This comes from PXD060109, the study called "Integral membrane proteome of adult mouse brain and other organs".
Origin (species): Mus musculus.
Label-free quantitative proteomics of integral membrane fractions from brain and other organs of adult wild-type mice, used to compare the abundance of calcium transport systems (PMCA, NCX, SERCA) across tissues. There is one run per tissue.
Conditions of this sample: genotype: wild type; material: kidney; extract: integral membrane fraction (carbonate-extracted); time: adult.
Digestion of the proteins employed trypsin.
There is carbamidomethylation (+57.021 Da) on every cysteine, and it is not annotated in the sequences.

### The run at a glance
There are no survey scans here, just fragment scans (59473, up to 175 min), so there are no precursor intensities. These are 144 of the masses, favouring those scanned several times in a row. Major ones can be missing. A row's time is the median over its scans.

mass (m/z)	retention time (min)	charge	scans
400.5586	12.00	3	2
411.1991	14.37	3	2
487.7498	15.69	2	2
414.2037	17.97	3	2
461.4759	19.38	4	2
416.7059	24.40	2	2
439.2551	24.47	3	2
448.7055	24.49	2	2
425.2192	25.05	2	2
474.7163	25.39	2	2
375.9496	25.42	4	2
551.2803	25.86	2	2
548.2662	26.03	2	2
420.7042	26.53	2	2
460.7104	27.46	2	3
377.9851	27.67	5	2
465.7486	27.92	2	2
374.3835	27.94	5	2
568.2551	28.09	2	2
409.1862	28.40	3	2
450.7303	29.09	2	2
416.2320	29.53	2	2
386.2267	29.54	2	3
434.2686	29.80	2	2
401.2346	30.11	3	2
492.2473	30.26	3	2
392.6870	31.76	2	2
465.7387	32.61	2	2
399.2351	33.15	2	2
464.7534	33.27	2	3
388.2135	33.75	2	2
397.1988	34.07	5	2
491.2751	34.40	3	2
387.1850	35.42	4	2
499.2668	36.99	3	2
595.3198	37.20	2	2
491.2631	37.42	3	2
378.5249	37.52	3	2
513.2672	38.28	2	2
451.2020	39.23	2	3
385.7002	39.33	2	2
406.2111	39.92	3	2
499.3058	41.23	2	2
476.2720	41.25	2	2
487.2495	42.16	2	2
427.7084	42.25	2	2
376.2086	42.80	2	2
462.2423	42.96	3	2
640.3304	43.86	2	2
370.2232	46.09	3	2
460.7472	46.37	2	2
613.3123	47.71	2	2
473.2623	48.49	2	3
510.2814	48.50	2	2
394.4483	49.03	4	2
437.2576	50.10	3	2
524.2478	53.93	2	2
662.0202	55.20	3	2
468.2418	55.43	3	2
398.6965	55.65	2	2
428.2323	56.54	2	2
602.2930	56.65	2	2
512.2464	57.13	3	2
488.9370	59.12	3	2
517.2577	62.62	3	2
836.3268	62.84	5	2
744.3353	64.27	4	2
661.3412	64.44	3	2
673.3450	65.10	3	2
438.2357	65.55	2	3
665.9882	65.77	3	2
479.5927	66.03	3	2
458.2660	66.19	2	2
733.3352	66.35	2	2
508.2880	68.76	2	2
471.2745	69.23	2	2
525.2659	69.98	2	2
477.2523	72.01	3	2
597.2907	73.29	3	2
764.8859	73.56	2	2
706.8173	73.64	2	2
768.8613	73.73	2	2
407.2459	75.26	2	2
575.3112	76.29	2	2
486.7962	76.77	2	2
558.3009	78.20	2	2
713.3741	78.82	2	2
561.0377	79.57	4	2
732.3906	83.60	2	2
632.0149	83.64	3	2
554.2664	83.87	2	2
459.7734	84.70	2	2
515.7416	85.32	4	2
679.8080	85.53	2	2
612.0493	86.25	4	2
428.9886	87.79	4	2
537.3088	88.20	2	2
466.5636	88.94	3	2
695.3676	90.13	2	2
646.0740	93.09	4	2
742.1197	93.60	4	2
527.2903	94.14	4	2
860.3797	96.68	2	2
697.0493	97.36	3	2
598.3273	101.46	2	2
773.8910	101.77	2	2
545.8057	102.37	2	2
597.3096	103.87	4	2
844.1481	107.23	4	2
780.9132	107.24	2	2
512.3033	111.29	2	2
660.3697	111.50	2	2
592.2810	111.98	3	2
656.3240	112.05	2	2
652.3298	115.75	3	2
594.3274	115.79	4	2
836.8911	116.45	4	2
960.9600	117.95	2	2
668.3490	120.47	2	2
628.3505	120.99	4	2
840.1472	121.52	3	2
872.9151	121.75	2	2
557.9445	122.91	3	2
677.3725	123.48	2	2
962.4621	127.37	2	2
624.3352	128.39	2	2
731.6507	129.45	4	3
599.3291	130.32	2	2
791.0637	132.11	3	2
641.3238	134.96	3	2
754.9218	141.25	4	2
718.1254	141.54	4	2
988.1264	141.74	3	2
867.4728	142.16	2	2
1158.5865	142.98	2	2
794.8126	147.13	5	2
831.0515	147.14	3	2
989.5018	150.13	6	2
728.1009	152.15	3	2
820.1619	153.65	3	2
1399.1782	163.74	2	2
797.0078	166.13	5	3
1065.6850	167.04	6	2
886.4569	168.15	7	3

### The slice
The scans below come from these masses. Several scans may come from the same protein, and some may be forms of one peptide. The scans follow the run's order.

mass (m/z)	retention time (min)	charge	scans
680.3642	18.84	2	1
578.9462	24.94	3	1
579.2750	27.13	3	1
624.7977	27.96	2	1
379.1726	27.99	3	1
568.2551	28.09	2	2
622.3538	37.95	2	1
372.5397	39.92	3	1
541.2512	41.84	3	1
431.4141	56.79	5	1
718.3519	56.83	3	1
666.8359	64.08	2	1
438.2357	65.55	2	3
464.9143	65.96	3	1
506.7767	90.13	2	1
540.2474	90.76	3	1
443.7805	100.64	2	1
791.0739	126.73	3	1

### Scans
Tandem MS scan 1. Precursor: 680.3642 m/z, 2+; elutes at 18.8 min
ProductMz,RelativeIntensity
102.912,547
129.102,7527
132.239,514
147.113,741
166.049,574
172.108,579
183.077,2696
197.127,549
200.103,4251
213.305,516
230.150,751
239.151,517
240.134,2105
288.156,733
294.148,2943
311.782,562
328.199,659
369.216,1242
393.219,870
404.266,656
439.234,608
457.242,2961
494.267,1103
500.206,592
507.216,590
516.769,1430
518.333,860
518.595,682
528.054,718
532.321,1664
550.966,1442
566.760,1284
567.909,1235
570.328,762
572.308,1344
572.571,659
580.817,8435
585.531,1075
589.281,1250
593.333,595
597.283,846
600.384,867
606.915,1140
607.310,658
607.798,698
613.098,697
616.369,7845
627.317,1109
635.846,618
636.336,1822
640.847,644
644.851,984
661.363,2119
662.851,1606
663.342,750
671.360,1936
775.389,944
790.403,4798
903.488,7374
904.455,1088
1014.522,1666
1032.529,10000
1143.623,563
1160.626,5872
Peak assignments: y1-H2O 129.102, y1 147.113, a2 172.108, b2-NH3 183.077, b2 200.103, b3 328.199, y3 404.266, b4-H2O 439.234, b4 457.242, y8++ 516.769, y4 532.321, b5 570.328, y9-NH3++ 572.308, y9++ 580.817, b10++ 607.310, y10-H2O++ 635.846, y10-NH3++ 636.336, y10++ 644.851, y5 661.363, precursor-H2O++ 671.360, y6 790.403, y7 903.488, y8-H2O 1014.522, y8 1032.529, y9 1160.626
Suggested sequence: AQKELEEQTRK
Certainty: secure
Protein: Radixin (Rdx, P26043)

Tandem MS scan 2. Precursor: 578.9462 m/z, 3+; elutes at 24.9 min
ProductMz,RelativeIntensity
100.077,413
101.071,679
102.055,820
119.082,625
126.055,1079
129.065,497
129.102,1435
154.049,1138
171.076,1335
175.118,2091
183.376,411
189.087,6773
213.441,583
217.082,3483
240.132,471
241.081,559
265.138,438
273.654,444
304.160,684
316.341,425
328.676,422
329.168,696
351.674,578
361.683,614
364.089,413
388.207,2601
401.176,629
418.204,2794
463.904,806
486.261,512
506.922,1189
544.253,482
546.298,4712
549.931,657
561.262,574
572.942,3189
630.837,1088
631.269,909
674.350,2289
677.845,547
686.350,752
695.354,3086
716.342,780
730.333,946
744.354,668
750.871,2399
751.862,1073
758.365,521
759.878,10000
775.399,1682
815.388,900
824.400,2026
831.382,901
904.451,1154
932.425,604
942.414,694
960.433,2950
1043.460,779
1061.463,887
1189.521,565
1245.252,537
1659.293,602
Peak assignments: immonium Q 101.071, immonium E 102.055, y1 175.118, a2 189.087, b2 217.082, y4-NH3++ 265.138, y4++ 273.654, y2 304.160, y5-H2O++ 328.676, y5-NH3++ 329.168, y6++ 388.207, y3-NH3 401.176, y3 418.204, y11+++ 463.904, y12+++ 506.922, y4 546.298, y13+++ 549.931, precursor-H2O+++ 572.942, y10++ 630.837, b5 631.269, y5 674.350, y11-H2O++ 686.350, y11++ 695.354, b12++ 716.342, b6 730.333, y12-H2O++ 750.871, y6-NH3 758.365, y12++ 759.878, y6 775.399, y13-H2O++ 815.388, y13++ 824.400, b7 831.382, y7 904.451, a8 932.425, b8-H2O 942.414, b8 960.433, b9-H2O 1043.460, b9 1061.463, b10 1189.521
Suggested sequence: SEEERVTETQKNER
Certainty: secure
Protein: Radixin (Rdx, P26043)

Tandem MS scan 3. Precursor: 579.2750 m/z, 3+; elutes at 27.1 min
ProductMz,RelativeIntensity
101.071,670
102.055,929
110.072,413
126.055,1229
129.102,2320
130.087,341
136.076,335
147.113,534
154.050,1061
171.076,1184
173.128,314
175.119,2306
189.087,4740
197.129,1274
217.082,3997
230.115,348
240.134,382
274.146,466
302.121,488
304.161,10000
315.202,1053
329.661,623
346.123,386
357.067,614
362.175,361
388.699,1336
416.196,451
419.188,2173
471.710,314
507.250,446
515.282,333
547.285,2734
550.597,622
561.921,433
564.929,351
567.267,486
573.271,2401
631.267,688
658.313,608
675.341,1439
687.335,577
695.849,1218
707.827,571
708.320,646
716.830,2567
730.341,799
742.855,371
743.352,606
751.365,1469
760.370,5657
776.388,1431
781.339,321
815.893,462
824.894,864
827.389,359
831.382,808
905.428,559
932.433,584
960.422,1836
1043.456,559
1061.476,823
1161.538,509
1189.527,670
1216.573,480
Compared with scan 2, the neutral mass is about 0.99 Da heavier. Shared peaks include that scan's b5, b6, b7, b8, b9, b10, y1 and y2. Shifted by that mass, divided by the ion's charge: scan 2's b12++ to 716.830, y3 to 419.188, y4 to 547.285, y4++ to 274.146, y5 to 675.341.
Peak assignments: immonium Q 101.071, immonium E 102.055, y1 175.119, a2 189.087, b2 217.082, internal-TQ 230.115, y4++ 274.146, y2 304.161, y5-NH3++ 329.661, b3 346.123, y6++ 388.699, b7++ 416.196, y3 419.188, b8-H2O++ 471.710, y12+++ 507.250, y4 547.285, precursor-H2O+++ 573.271, b5 631.267, y5-NH3 658.313, y5 675.341, y11-NH3++ 687.335, y11++ 695.849, b12-H2O++ 707.827, b12-NH3++ 708.320, b12++ 716.830, b6 730.341, y12-H2O++ 751.365, y12++ 760.370, y6 776.388, y13-H2O++ 815.893, y13++ 824.894, b7 831.382, y7 905.428, a8 932.433, b8 960.422, b9-H2O 1043.456, b9 1061.476, a10 1161.538, b10 1189.527
Suggested sequence: SEEERVTETQKN[Deamidated]ER
Certainty: secure
Protein: Radixin (Rdx, P26043)

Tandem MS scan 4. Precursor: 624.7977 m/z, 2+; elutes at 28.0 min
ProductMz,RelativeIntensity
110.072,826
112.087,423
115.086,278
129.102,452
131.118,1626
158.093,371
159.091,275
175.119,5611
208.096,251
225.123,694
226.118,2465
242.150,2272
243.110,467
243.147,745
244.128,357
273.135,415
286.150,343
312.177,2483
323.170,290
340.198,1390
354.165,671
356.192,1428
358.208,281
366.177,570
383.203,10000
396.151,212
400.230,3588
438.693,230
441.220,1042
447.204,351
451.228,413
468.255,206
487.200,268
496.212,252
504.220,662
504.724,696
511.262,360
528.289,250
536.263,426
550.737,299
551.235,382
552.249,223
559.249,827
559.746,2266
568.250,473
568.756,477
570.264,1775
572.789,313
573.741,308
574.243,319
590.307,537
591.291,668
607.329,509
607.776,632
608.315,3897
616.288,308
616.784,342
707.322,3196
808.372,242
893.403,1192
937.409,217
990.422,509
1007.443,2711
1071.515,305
Peak assignments: immonium H 110.072, immonium R-NH3 112.087, y1-NH3 158.093, immonium W 159.091, y1 175.119, b2-NH3 225.123, b2 242.150, internal-QN 243.110, y2 312.177, y5++ 354.165, b3 356.192, internal-HEE 396.151, y6-NH3++ 438.693, y3 441.220, y6++ 447.204, y4-H2O 552.249, y8-H2O++ 559.249, y8-NH3++ 559.746, y8++ 568.250, y8++ isotope 568.756, y4 570.264, precursor-NH3++ 616.288, precursor-NH3++ isotope 616.784, y5 707.322, b6 808.372, y6 893.403, b7 937.409, y7-NH3 990.422, y7 1007.443
Suggested sequence: IQNWHEEHR
Certainty: secure
Protein: Radixin (Rdx, P26043)

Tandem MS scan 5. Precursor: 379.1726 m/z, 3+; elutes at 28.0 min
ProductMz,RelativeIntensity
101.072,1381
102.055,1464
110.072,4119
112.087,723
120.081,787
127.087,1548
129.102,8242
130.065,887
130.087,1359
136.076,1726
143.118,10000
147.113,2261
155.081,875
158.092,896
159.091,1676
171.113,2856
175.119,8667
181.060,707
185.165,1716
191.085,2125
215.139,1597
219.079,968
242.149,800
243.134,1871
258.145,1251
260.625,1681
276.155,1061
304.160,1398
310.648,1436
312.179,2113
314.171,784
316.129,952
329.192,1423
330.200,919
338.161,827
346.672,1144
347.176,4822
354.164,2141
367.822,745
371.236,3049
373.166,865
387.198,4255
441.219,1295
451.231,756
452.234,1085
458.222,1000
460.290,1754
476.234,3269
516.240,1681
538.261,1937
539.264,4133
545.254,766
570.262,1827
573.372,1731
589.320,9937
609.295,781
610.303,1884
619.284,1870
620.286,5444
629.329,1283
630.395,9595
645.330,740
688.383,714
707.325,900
Relative to scan 4, this peptide measures about 113.08 Da lighter. The peaks in common include that scan's y1, y2, y3, y4, y5 and y5++.
Peak assignments: a1 101.072, immonium E 102.055, immonium H 110.072, immonium R-NH3 112.087, y1-NH3 158.092, immonium W 159.091, y1 175.119, y2 312.179, y5++ 354.164, precursor-H2O+++ 373.166, y3 441.219, y4 570.262, y5 707.325
Suggested sequence: QNWHEEHR
Certainty: secure
Protein: Radixin (Rdx, P26043)

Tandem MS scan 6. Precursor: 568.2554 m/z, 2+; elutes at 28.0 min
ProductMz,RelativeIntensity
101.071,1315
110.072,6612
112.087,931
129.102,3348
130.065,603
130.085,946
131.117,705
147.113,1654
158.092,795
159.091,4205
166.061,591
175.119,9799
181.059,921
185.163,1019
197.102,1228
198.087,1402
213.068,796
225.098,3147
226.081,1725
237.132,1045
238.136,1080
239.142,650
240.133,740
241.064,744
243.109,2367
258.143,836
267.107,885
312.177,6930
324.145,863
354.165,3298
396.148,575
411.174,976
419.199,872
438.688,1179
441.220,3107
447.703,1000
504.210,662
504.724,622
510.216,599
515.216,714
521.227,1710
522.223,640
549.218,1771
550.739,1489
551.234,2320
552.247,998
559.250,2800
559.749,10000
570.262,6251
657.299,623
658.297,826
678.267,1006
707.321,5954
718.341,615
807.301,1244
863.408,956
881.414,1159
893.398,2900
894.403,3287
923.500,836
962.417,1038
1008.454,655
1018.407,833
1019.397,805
The same neutral mass as scan 5, at another charge and at about the same time. Recurring here: scan 5's y1, y2, y3, y4, y5 and y5++.
Peak assignments: a1 101.071, immonium H 110.072, immonium R-NH3 112.087, y1-NH3 158.092, immonium W 159.091, y1 175.119, b2-H2O 225.098, b2-NH3 226.081, b2 243.109, internal-HE 267.107, y2 312.177, internal-WH 324.145, y5++ 354.165, internal-HEE 396.148, b3-H2O 411.174, y6-NH3++ 438.688, y3 441.220, b4-NH3 549.218, y4-H2O 552.247, precursor-H2O++ 559.250, y4 570.262, b5-NH3 678.267, y5 707.321, b6-NH3 807.301, y6 893.398, y6 isotope 894.403
Suggested sequence: QNWHEEHR
Certainty: secure
Protein: Radixin (Rdx, P26043)

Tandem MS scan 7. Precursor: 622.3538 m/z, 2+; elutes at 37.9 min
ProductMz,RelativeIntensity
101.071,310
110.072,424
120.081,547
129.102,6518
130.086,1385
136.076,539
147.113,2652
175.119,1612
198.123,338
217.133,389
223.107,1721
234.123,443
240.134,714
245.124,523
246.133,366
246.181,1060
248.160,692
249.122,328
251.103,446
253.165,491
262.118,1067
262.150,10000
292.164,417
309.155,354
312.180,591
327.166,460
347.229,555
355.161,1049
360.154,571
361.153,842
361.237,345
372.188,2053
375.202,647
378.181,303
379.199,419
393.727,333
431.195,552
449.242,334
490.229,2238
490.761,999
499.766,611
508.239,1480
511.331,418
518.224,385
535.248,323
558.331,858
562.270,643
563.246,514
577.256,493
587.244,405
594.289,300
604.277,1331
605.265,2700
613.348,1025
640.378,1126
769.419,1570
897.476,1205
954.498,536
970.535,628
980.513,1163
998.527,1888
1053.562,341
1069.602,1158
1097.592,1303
Peak assignments: immonium Q 101.071, y1-H2O 129.102, y1-NH3 130.086, y1 147.113, y2 246.181, b2-NH3 253.165, b5-NH3++ 312.180, y3 347.229, b7++ 449.242, b8-H2O++ 490.761, b8++ 499.766, b4 511.331, precursor-H2O++ 613.348, b5 640.378, b6 769.419, b7 897.476, a8 970.535, b8-H2O 980.513, b8 998.527, a9 1069.602, b9 1097.592
Suggested sequence: LRQIEEQTVK
Certainty: secure
Protein: Radixin (Rdx, P26043)

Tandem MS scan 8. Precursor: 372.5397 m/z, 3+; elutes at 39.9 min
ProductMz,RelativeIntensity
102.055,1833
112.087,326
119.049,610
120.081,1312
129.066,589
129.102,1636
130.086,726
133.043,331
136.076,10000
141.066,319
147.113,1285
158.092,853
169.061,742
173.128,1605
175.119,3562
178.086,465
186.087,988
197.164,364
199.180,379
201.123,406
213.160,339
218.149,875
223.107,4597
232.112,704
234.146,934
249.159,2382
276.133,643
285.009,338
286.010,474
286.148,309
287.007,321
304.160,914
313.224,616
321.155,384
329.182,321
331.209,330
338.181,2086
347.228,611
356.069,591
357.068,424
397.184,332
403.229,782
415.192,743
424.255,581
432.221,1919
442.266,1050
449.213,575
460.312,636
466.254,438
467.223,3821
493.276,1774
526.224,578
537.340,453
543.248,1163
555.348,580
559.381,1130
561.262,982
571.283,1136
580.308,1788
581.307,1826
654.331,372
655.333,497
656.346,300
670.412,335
Peak assignments: immonium E 102.055, immonium R-NH3 112.087, y1-NH3 158.092, y1 175.119, y2-H2O 286.148, y2 304.160, b3 313.224, y3-NH3 415.192, b4-H2O 424.255, y3 432.221, b4 442.266, b5-H2O 537.340, y4-H2O 543.248, b5 555.348, y4 561.262
Suggested sequence: KALELEQER
Certainty: secure
Protein: Radixin (Rdx, P26043)

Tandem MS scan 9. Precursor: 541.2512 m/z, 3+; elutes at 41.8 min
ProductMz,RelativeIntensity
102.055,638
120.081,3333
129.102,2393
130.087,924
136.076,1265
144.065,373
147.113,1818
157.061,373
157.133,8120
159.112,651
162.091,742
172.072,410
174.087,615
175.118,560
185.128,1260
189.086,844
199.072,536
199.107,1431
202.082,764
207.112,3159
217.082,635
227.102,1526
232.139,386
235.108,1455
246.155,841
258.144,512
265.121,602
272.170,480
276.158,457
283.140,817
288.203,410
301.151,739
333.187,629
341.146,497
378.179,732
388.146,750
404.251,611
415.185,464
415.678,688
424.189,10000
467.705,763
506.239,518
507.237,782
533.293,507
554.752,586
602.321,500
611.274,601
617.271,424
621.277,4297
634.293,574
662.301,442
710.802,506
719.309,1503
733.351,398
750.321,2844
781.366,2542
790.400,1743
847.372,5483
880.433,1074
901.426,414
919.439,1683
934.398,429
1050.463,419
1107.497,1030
Peak assignments: immonium E 102.055, y1-H2O 129.102, y1-NH3 130.087, y1 147.113, a2 157.133, b2 185.128, y2-H2O 258.144, y2 276.158, internal-DTNG 388.146, y3 404.251, y4 533.293, y10++ 611.274, y12-NH3++ 710.802, y12++ 719.309, y6 790.400, y7-H2O 901.426, y7 919.439, y9 1107.497
Suggested sequence: AIDTNGMEEQEKEK
Certainty: secure
Protein: Protein EFR3 homolog A (Efr3a, Q8BG67)

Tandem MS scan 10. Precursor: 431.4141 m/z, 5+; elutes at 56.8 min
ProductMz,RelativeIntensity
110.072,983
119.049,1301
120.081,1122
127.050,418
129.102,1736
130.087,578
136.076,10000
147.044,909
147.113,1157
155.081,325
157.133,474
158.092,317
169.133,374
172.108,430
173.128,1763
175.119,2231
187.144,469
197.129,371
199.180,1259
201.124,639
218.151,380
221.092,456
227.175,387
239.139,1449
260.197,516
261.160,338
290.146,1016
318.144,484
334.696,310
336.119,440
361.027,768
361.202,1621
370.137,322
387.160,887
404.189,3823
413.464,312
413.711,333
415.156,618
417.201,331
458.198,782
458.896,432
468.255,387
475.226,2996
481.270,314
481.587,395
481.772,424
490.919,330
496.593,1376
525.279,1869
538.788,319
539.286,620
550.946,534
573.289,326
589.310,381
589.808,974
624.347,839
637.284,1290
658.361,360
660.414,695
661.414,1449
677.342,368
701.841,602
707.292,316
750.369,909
Peak assignments: immonium H 110.072, immonium Y 136.076, internal-PG 155.081, y1-NH3 158.092, y1 175.119, b2 221.092, y2 290.146, internal-PGY 318.144, b3 336.119, y3-NH3 387.160, y3 404.189, y4-NH3 458.198, y4 475.226, b12++ 701.841
Suggested sequence: YGDYNKEIHKPGYLANDR
Certainty: probable
Protein: Radixin (Rdx, P26043)

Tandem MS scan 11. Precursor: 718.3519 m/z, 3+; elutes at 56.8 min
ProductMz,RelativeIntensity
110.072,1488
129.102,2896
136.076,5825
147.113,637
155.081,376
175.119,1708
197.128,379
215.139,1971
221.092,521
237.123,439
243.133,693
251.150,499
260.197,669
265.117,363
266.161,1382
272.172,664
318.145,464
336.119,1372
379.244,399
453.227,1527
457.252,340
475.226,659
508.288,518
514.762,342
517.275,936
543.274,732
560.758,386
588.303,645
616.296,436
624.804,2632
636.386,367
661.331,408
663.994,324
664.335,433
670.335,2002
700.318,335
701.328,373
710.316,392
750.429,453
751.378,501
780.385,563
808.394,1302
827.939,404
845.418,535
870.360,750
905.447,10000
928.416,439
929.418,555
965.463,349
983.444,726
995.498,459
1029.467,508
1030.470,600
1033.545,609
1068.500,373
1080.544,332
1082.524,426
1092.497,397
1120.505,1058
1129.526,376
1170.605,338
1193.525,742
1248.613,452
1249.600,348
Same neutral mass as scan 10, at another charge and at about the same time. The peaks in common include scan 10's b2, b3, y1 and y4.
Peak assignments: immonium H 110.072, immonium Y 136.076, internal-PG 155.081, y1 175.119, internal-EI-CO 215.139, b2 221.092, internal-EI 243.133, internal-IH 251.150, internal-HK 266.161, internal-PGY 318.145, b3 336.119, internal-IHK 379.244, y8++ 453.227, y4 475.226, internal-KEIH 508.288, y9++ 517.275, b9++ 560.758, y5 588.303, b10-NH3++ 616.296, b10++ 624.804, y17+++ 663.994, y6 751.378, y7 808.394, y14++ 827.939, b7 870.360, y8 905.447, b8 983.444, y17++ 995.498, y9 1033.545, b9 1120.505, y10 1170.605, b10 1248.613
Suggested sequence: YGDYNKEIHKPGYLANDR
Certainty: secure
Protein: Radixin (Rdx, P26043)

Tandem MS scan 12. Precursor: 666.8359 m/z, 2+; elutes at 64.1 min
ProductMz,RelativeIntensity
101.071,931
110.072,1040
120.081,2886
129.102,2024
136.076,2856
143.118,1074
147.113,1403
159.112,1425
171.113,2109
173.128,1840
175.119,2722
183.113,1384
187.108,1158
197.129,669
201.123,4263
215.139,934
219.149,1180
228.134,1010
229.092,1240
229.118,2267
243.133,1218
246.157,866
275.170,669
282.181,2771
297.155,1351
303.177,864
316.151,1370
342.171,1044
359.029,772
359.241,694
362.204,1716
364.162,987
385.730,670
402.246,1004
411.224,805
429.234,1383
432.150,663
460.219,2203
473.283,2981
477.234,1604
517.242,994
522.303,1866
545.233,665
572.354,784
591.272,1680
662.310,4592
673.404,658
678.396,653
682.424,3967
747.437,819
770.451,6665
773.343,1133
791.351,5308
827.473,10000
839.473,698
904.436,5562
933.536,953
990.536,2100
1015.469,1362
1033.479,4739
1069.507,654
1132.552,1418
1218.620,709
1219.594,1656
Peak assignments: immonium Q 101.071, y1-H2O 129.102, y1 147.113, a2 173.128, b2-H2O 183.113, b2 201.123, y2 275.170, b3-H2O 282.181, internal-SVE 316.151, y3 362.204, b4-H2O 411.224, b4 429.234, y4 477.234, y9++ 517.242, y5 591.272, y6 662.310, y7-H2O 773.343, y7 791.351, y8 904.436, y9-H2O 1015.469, y9 1033.479, y10 1132.552
Suggested sequence: LSVELEANDSQK
Certainty: secure
Protein: Protein EFR3 homolog A (Efr3a, Q8BG67)
Apparently also in the isolation window: LGGNYGPTVAVQR (2+), giving b2 171.113, y1 175.119, b3 228.134, y2 303.177, y3 402.246, y4 473.283, y5 572.354, y7 770.451, y8 827.473, y9 990.536, y12 1218.620

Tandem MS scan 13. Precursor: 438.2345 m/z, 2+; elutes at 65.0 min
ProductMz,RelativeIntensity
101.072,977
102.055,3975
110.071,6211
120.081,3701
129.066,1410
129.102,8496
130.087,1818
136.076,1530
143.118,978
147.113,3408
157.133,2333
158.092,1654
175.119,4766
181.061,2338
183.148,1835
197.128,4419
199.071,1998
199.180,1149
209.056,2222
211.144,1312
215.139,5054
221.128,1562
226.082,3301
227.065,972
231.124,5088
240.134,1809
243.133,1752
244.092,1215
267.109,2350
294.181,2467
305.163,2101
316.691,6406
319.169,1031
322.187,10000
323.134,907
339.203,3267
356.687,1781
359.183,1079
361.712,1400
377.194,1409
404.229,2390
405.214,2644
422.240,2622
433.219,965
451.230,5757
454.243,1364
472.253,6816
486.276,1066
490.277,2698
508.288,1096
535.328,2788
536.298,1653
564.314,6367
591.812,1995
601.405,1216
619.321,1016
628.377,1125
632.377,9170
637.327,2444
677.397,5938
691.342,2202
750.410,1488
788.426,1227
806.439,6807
Peak assignments: immonium Q 101.072, a1 102.055, immonium F 120.081, y1-H2O 129.102, y1-NH3 130.087, y1 147.113, b2-H2O 226.082, b2-NH3 227.065, b2 244.092, y2 294.181, y5++ 316.691, b3-H2O 323.134, internal-PLQ 339.203, y3-H2O 404.229, y3-NH3 405.214, y3 422.240, y4 535.328, y5 632.377
Suggested sequence: ENPLQFK
Certainty: probable
Protein: Radixin (Rdx, P26043)

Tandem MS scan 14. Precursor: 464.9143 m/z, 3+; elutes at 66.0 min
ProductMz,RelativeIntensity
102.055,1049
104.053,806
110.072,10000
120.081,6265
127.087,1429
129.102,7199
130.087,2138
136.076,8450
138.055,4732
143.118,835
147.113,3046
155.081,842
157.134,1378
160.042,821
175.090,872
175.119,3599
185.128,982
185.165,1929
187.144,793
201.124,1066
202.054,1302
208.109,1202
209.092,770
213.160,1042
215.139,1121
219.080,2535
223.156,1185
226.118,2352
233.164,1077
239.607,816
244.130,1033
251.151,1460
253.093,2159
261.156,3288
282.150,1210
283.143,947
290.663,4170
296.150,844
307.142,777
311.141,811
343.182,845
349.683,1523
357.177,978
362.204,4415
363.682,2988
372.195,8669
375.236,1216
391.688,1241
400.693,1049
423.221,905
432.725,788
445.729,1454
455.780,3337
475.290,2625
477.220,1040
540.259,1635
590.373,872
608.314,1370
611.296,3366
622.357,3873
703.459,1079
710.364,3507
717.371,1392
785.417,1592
Peak assignments: immonium H 110.072, immonium F 120.081, y1-H2O 129.102, y1-NH3 130.087, immonium Y 136.076, y1 147.113, b4-NH3++ 239.607, y2-NH3 244.130, b2 253.093, y2 261.156, b5-NH3++ 296.150, y3 362.204, y4 475.290, b4-H2O 477.220, b5 608.314, y5 622.357, y6 785.417
Suggested sequence: HDKNLYFLTNK
Certainty: secure
Protein: Protein EFR3 homolog A (Efr3a, Q8BG67)

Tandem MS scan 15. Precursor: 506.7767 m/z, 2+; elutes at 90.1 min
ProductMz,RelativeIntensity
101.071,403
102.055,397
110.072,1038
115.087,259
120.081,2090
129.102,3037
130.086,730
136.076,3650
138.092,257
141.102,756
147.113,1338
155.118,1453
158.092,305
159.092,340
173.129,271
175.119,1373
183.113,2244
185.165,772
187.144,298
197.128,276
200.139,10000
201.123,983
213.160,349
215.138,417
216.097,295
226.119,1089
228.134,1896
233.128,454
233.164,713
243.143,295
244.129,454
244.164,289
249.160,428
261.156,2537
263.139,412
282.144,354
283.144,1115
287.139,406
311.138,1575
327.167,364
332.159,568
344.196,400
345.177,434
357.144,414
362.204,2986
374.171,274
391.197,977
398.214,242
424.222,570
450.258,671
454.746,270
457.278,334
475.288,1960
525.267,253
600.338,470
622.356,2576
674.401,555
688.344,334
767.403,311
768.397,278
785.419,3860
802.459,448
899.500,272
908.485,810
Against scan 14, the neutral mass is about 380.18 Da lighter. Recurring here: scan 14's y1, y2, y3, y4, y5 and y6. Moved by the same mass: that scan's b5 to 228.134 (b2 here).
Peak assignments: immonium F 120.081, y1-H2O 129.102, y1-NH3 130.086, immonium Y 136.076, y1 147.113, internal-LT-CO 187.144, internal-LT-H2O 197.128, a2 200.139, internal-LT 215.138, internal-TN 216.097, b2 228.134, y2-H2O 243.143, y2-NH3 244.129, y2 261.156, internal-YF-CO 283.144, internal-YF 311.138, y3-H2O 344.196, y3-NH3 345.177, y3 362.204, b3-NH3 374.171, b3 391.197, internal-LYF 424.222, y4-H2O 457.278, y4 475.288, internal-YFLT 525.267, y5 622.356, y6-H2O 767.403, y6-NH3 768.397, y6 785.419
Suggested sequence: NLYFLTNK
Certainty: secure
Protein: Protein EFR3 homolog A (Efr3a, Q8BG67)

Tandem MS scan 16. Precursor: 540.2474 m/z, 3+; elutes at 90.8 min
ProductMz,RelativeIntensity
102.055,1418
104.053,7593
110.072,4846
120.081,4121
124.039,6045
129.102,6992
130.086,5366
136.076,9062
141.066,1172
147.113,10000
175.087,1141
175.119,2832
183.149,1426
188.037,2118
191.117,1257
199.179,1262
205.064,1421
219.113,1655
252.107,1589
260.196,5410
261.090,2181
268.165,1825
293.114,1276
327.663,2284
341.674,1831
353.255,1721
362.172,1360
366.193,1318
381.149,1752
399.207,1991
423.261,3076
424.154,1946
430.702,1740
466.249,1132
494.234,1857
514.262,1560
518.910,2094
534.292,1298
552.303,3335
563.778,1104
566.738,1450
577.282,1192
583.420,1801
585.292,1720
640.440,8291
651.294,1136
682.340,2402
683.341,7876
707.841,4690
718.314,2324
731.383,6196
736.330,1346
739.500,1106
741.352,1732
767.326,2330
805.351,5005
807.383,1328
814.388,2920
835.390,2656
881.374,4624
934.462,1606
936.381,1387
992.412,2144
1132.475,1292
Peak assignments: immonium E 102.055, immonium M 104.053, y1-H2O 129.102, y1-NH3 130.086, immonium Y 136.076, b2-CH4SO 141.066, y1 147.113, b2 205.064, y2 260.196, internal-ME 261.090, internal-EY 293.114, y3 423.261, internal-MEY 424.154, internal-LRED 514.262, precursor-CH4SO+++ 518.910, y4-H2O 534.292, y4 552.303, b5-H2O 585.292, y10++ 651.294, y5 683.341, y11++ 707.841, b6 718.314, b7-CH4SO 741.352, b7 805.351, y6 814.388, b8 936.381, b10-CH4SO 1132.475
Suggested sequence: GM[Oxidation]LREDSMMEYLK
Certainty: secure
Protein: Radixin (Rdx, P26043)
Apparently also in the isolation window: HNELTGDNVGPLILK (3+), giving b2 252.107, b3 381.149, b4 494.234, y5 583.420, y6 640.440, b7 767.326, b8 881.374

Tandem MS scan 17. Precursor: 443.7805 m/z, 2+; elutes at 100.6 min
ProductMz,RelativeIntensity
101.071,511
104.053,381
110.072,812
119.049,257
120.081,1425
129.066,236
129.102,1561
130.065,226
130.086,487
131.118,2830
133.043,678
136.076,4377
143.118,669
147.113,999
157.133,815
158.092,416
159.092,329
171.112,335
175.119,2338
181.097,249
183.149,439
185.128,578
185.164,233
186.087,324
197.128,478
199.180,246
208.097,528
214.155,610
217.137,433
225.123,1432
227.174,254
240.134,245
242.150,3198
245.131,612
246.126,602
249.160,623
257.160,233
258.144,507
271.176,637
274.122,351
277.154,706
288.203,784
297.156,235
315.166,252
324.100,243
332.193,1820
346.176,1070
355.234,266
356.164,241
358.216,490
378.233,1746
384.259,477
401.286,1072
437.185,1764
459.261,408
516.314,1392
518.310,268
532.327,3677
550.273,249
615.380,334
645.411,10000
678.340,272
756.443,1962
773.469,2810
Peak assignments: immonium Q 101.071, immonium M 104.053, y1-NH3 158.092, y1 175.119, internal-LL-CO 199.180, a2 214.155, internal-IM-CO 217.137, b2-NH3 225.123, internal-LL 227.174, b2 242.150, internal-IM 245.131, y2-NH3 271.176, y2 288.203, b3 355.234, internal-IML 358.216, y3-NH3 384.259, y3 401.286, y4 532.327, y5 645.411, y6-NH3 756.443, y6 773.469
Suggested sequence: IQIMLLR
Certainty: secure
Protein: Protein EFR3 homolog A (Efr3a, Q8BG67)

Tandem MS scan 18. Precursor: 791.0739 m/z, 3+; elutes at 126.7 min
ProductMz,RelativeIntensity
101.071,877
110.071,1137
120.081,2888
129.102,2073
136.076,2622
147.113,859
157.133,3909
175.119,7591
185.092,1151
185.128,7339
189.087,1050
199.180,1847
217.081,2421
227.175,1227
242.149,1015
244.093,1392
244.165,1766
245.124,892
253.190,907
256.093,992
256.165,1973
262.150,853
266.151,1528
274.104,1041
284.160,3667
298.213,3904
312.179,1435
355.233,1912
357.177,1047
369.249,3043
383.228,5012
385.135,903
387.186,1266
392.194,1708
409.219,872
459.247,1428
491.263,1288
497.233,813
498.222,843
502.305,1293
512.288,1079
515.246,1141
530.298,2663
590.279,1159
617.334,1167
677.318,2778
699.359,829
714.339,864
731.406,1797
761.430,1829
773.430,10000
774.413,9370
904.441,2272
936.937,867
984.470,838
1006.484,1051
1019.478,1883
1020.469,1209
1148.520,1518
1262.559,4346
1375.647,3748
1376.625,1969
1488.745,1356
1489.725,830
Peak assignments: immonium Q 101.071, immonium H 110.071, immonium F 120.081, a2 157.133, y1 175.119, b2 185.128, internal-DSA-H2O 256.093, internal-AIA 256.165, internal-DSA 274.104, b3 298.213, y2 312.179, internal-LQD 357.177, b4 369.249, y6-NH3++ 387.186, y3 459.247, y4 590.279, y5 677.318, y7 904.441, y16-NH3++ 936.937, y8 1019.478, y9 1148.520, y10 1262.559, y11 1375.647, y12 1488.745
Suggested sequence: LAIALQDSAIINEDNLSMFHR
Certainty: secure
Protein: Protein EFR3 homolog A (Efr3a, Q8BG67)

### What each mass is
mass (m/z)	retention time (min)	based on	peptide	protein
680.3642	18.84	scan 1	AQKELEEQTRK	Rdx
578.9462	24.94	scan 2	SEEERVTETQKNER	Rdx
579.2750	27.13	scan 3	SEEERVTETQKN[Deamidated]ER	Rdx
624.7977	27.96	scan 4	IQNWHEEHR	Rdx
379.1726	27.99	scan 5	QNWHEEHR	Rdx
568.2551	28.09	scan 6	QNWHEEHR	Rdx
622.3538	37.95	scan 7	LRQIEEQTVK	Rdx
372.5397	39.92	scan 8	KALELEQER	Rdx
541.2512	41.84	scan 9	AIDTNGMEEQEKEK	Efr3a
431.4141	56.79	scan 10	YGDYNKEIHKPGYLANDR	Rdx
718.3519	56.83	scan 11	YGDYNKEIHKPGYLANDR	Rdx
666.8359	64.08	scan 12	LSVELEANDSQK	Efr3a
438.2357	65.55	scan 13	ENPLQFK	Rdx
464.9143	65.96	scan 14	HDKNLYFLTNK	Efr3a
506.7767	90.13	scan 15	NLYFLTNK	Efr3a
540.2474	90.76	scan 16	GM[Oxidation]LREDSMMEYLK	Rdx
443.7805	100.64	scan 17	IQIMLLR	Efr3a
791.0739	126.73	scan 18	LAIALQDSAIINEDNLSMFHR	Efr3a

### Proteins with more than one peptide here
- Scans 1, 2, 3, 4, 5, 6, 7, 8, 10, 11, 13 and 16: 9 peptides of Radixin (Rdx, P26043). These scans cover residues 73-79, 134-151, 172-193, 351-379 and 510-523 of its 583 residues.
- Scans 9, 12, 14, 15, 17 and 18: 6 peptides of Protein EFR3 homolog A (Efr3a, Q8BG67). These scans cover residues 347-358, 430-436, 572-592, 652-662 and 732-745 of its 819 residues.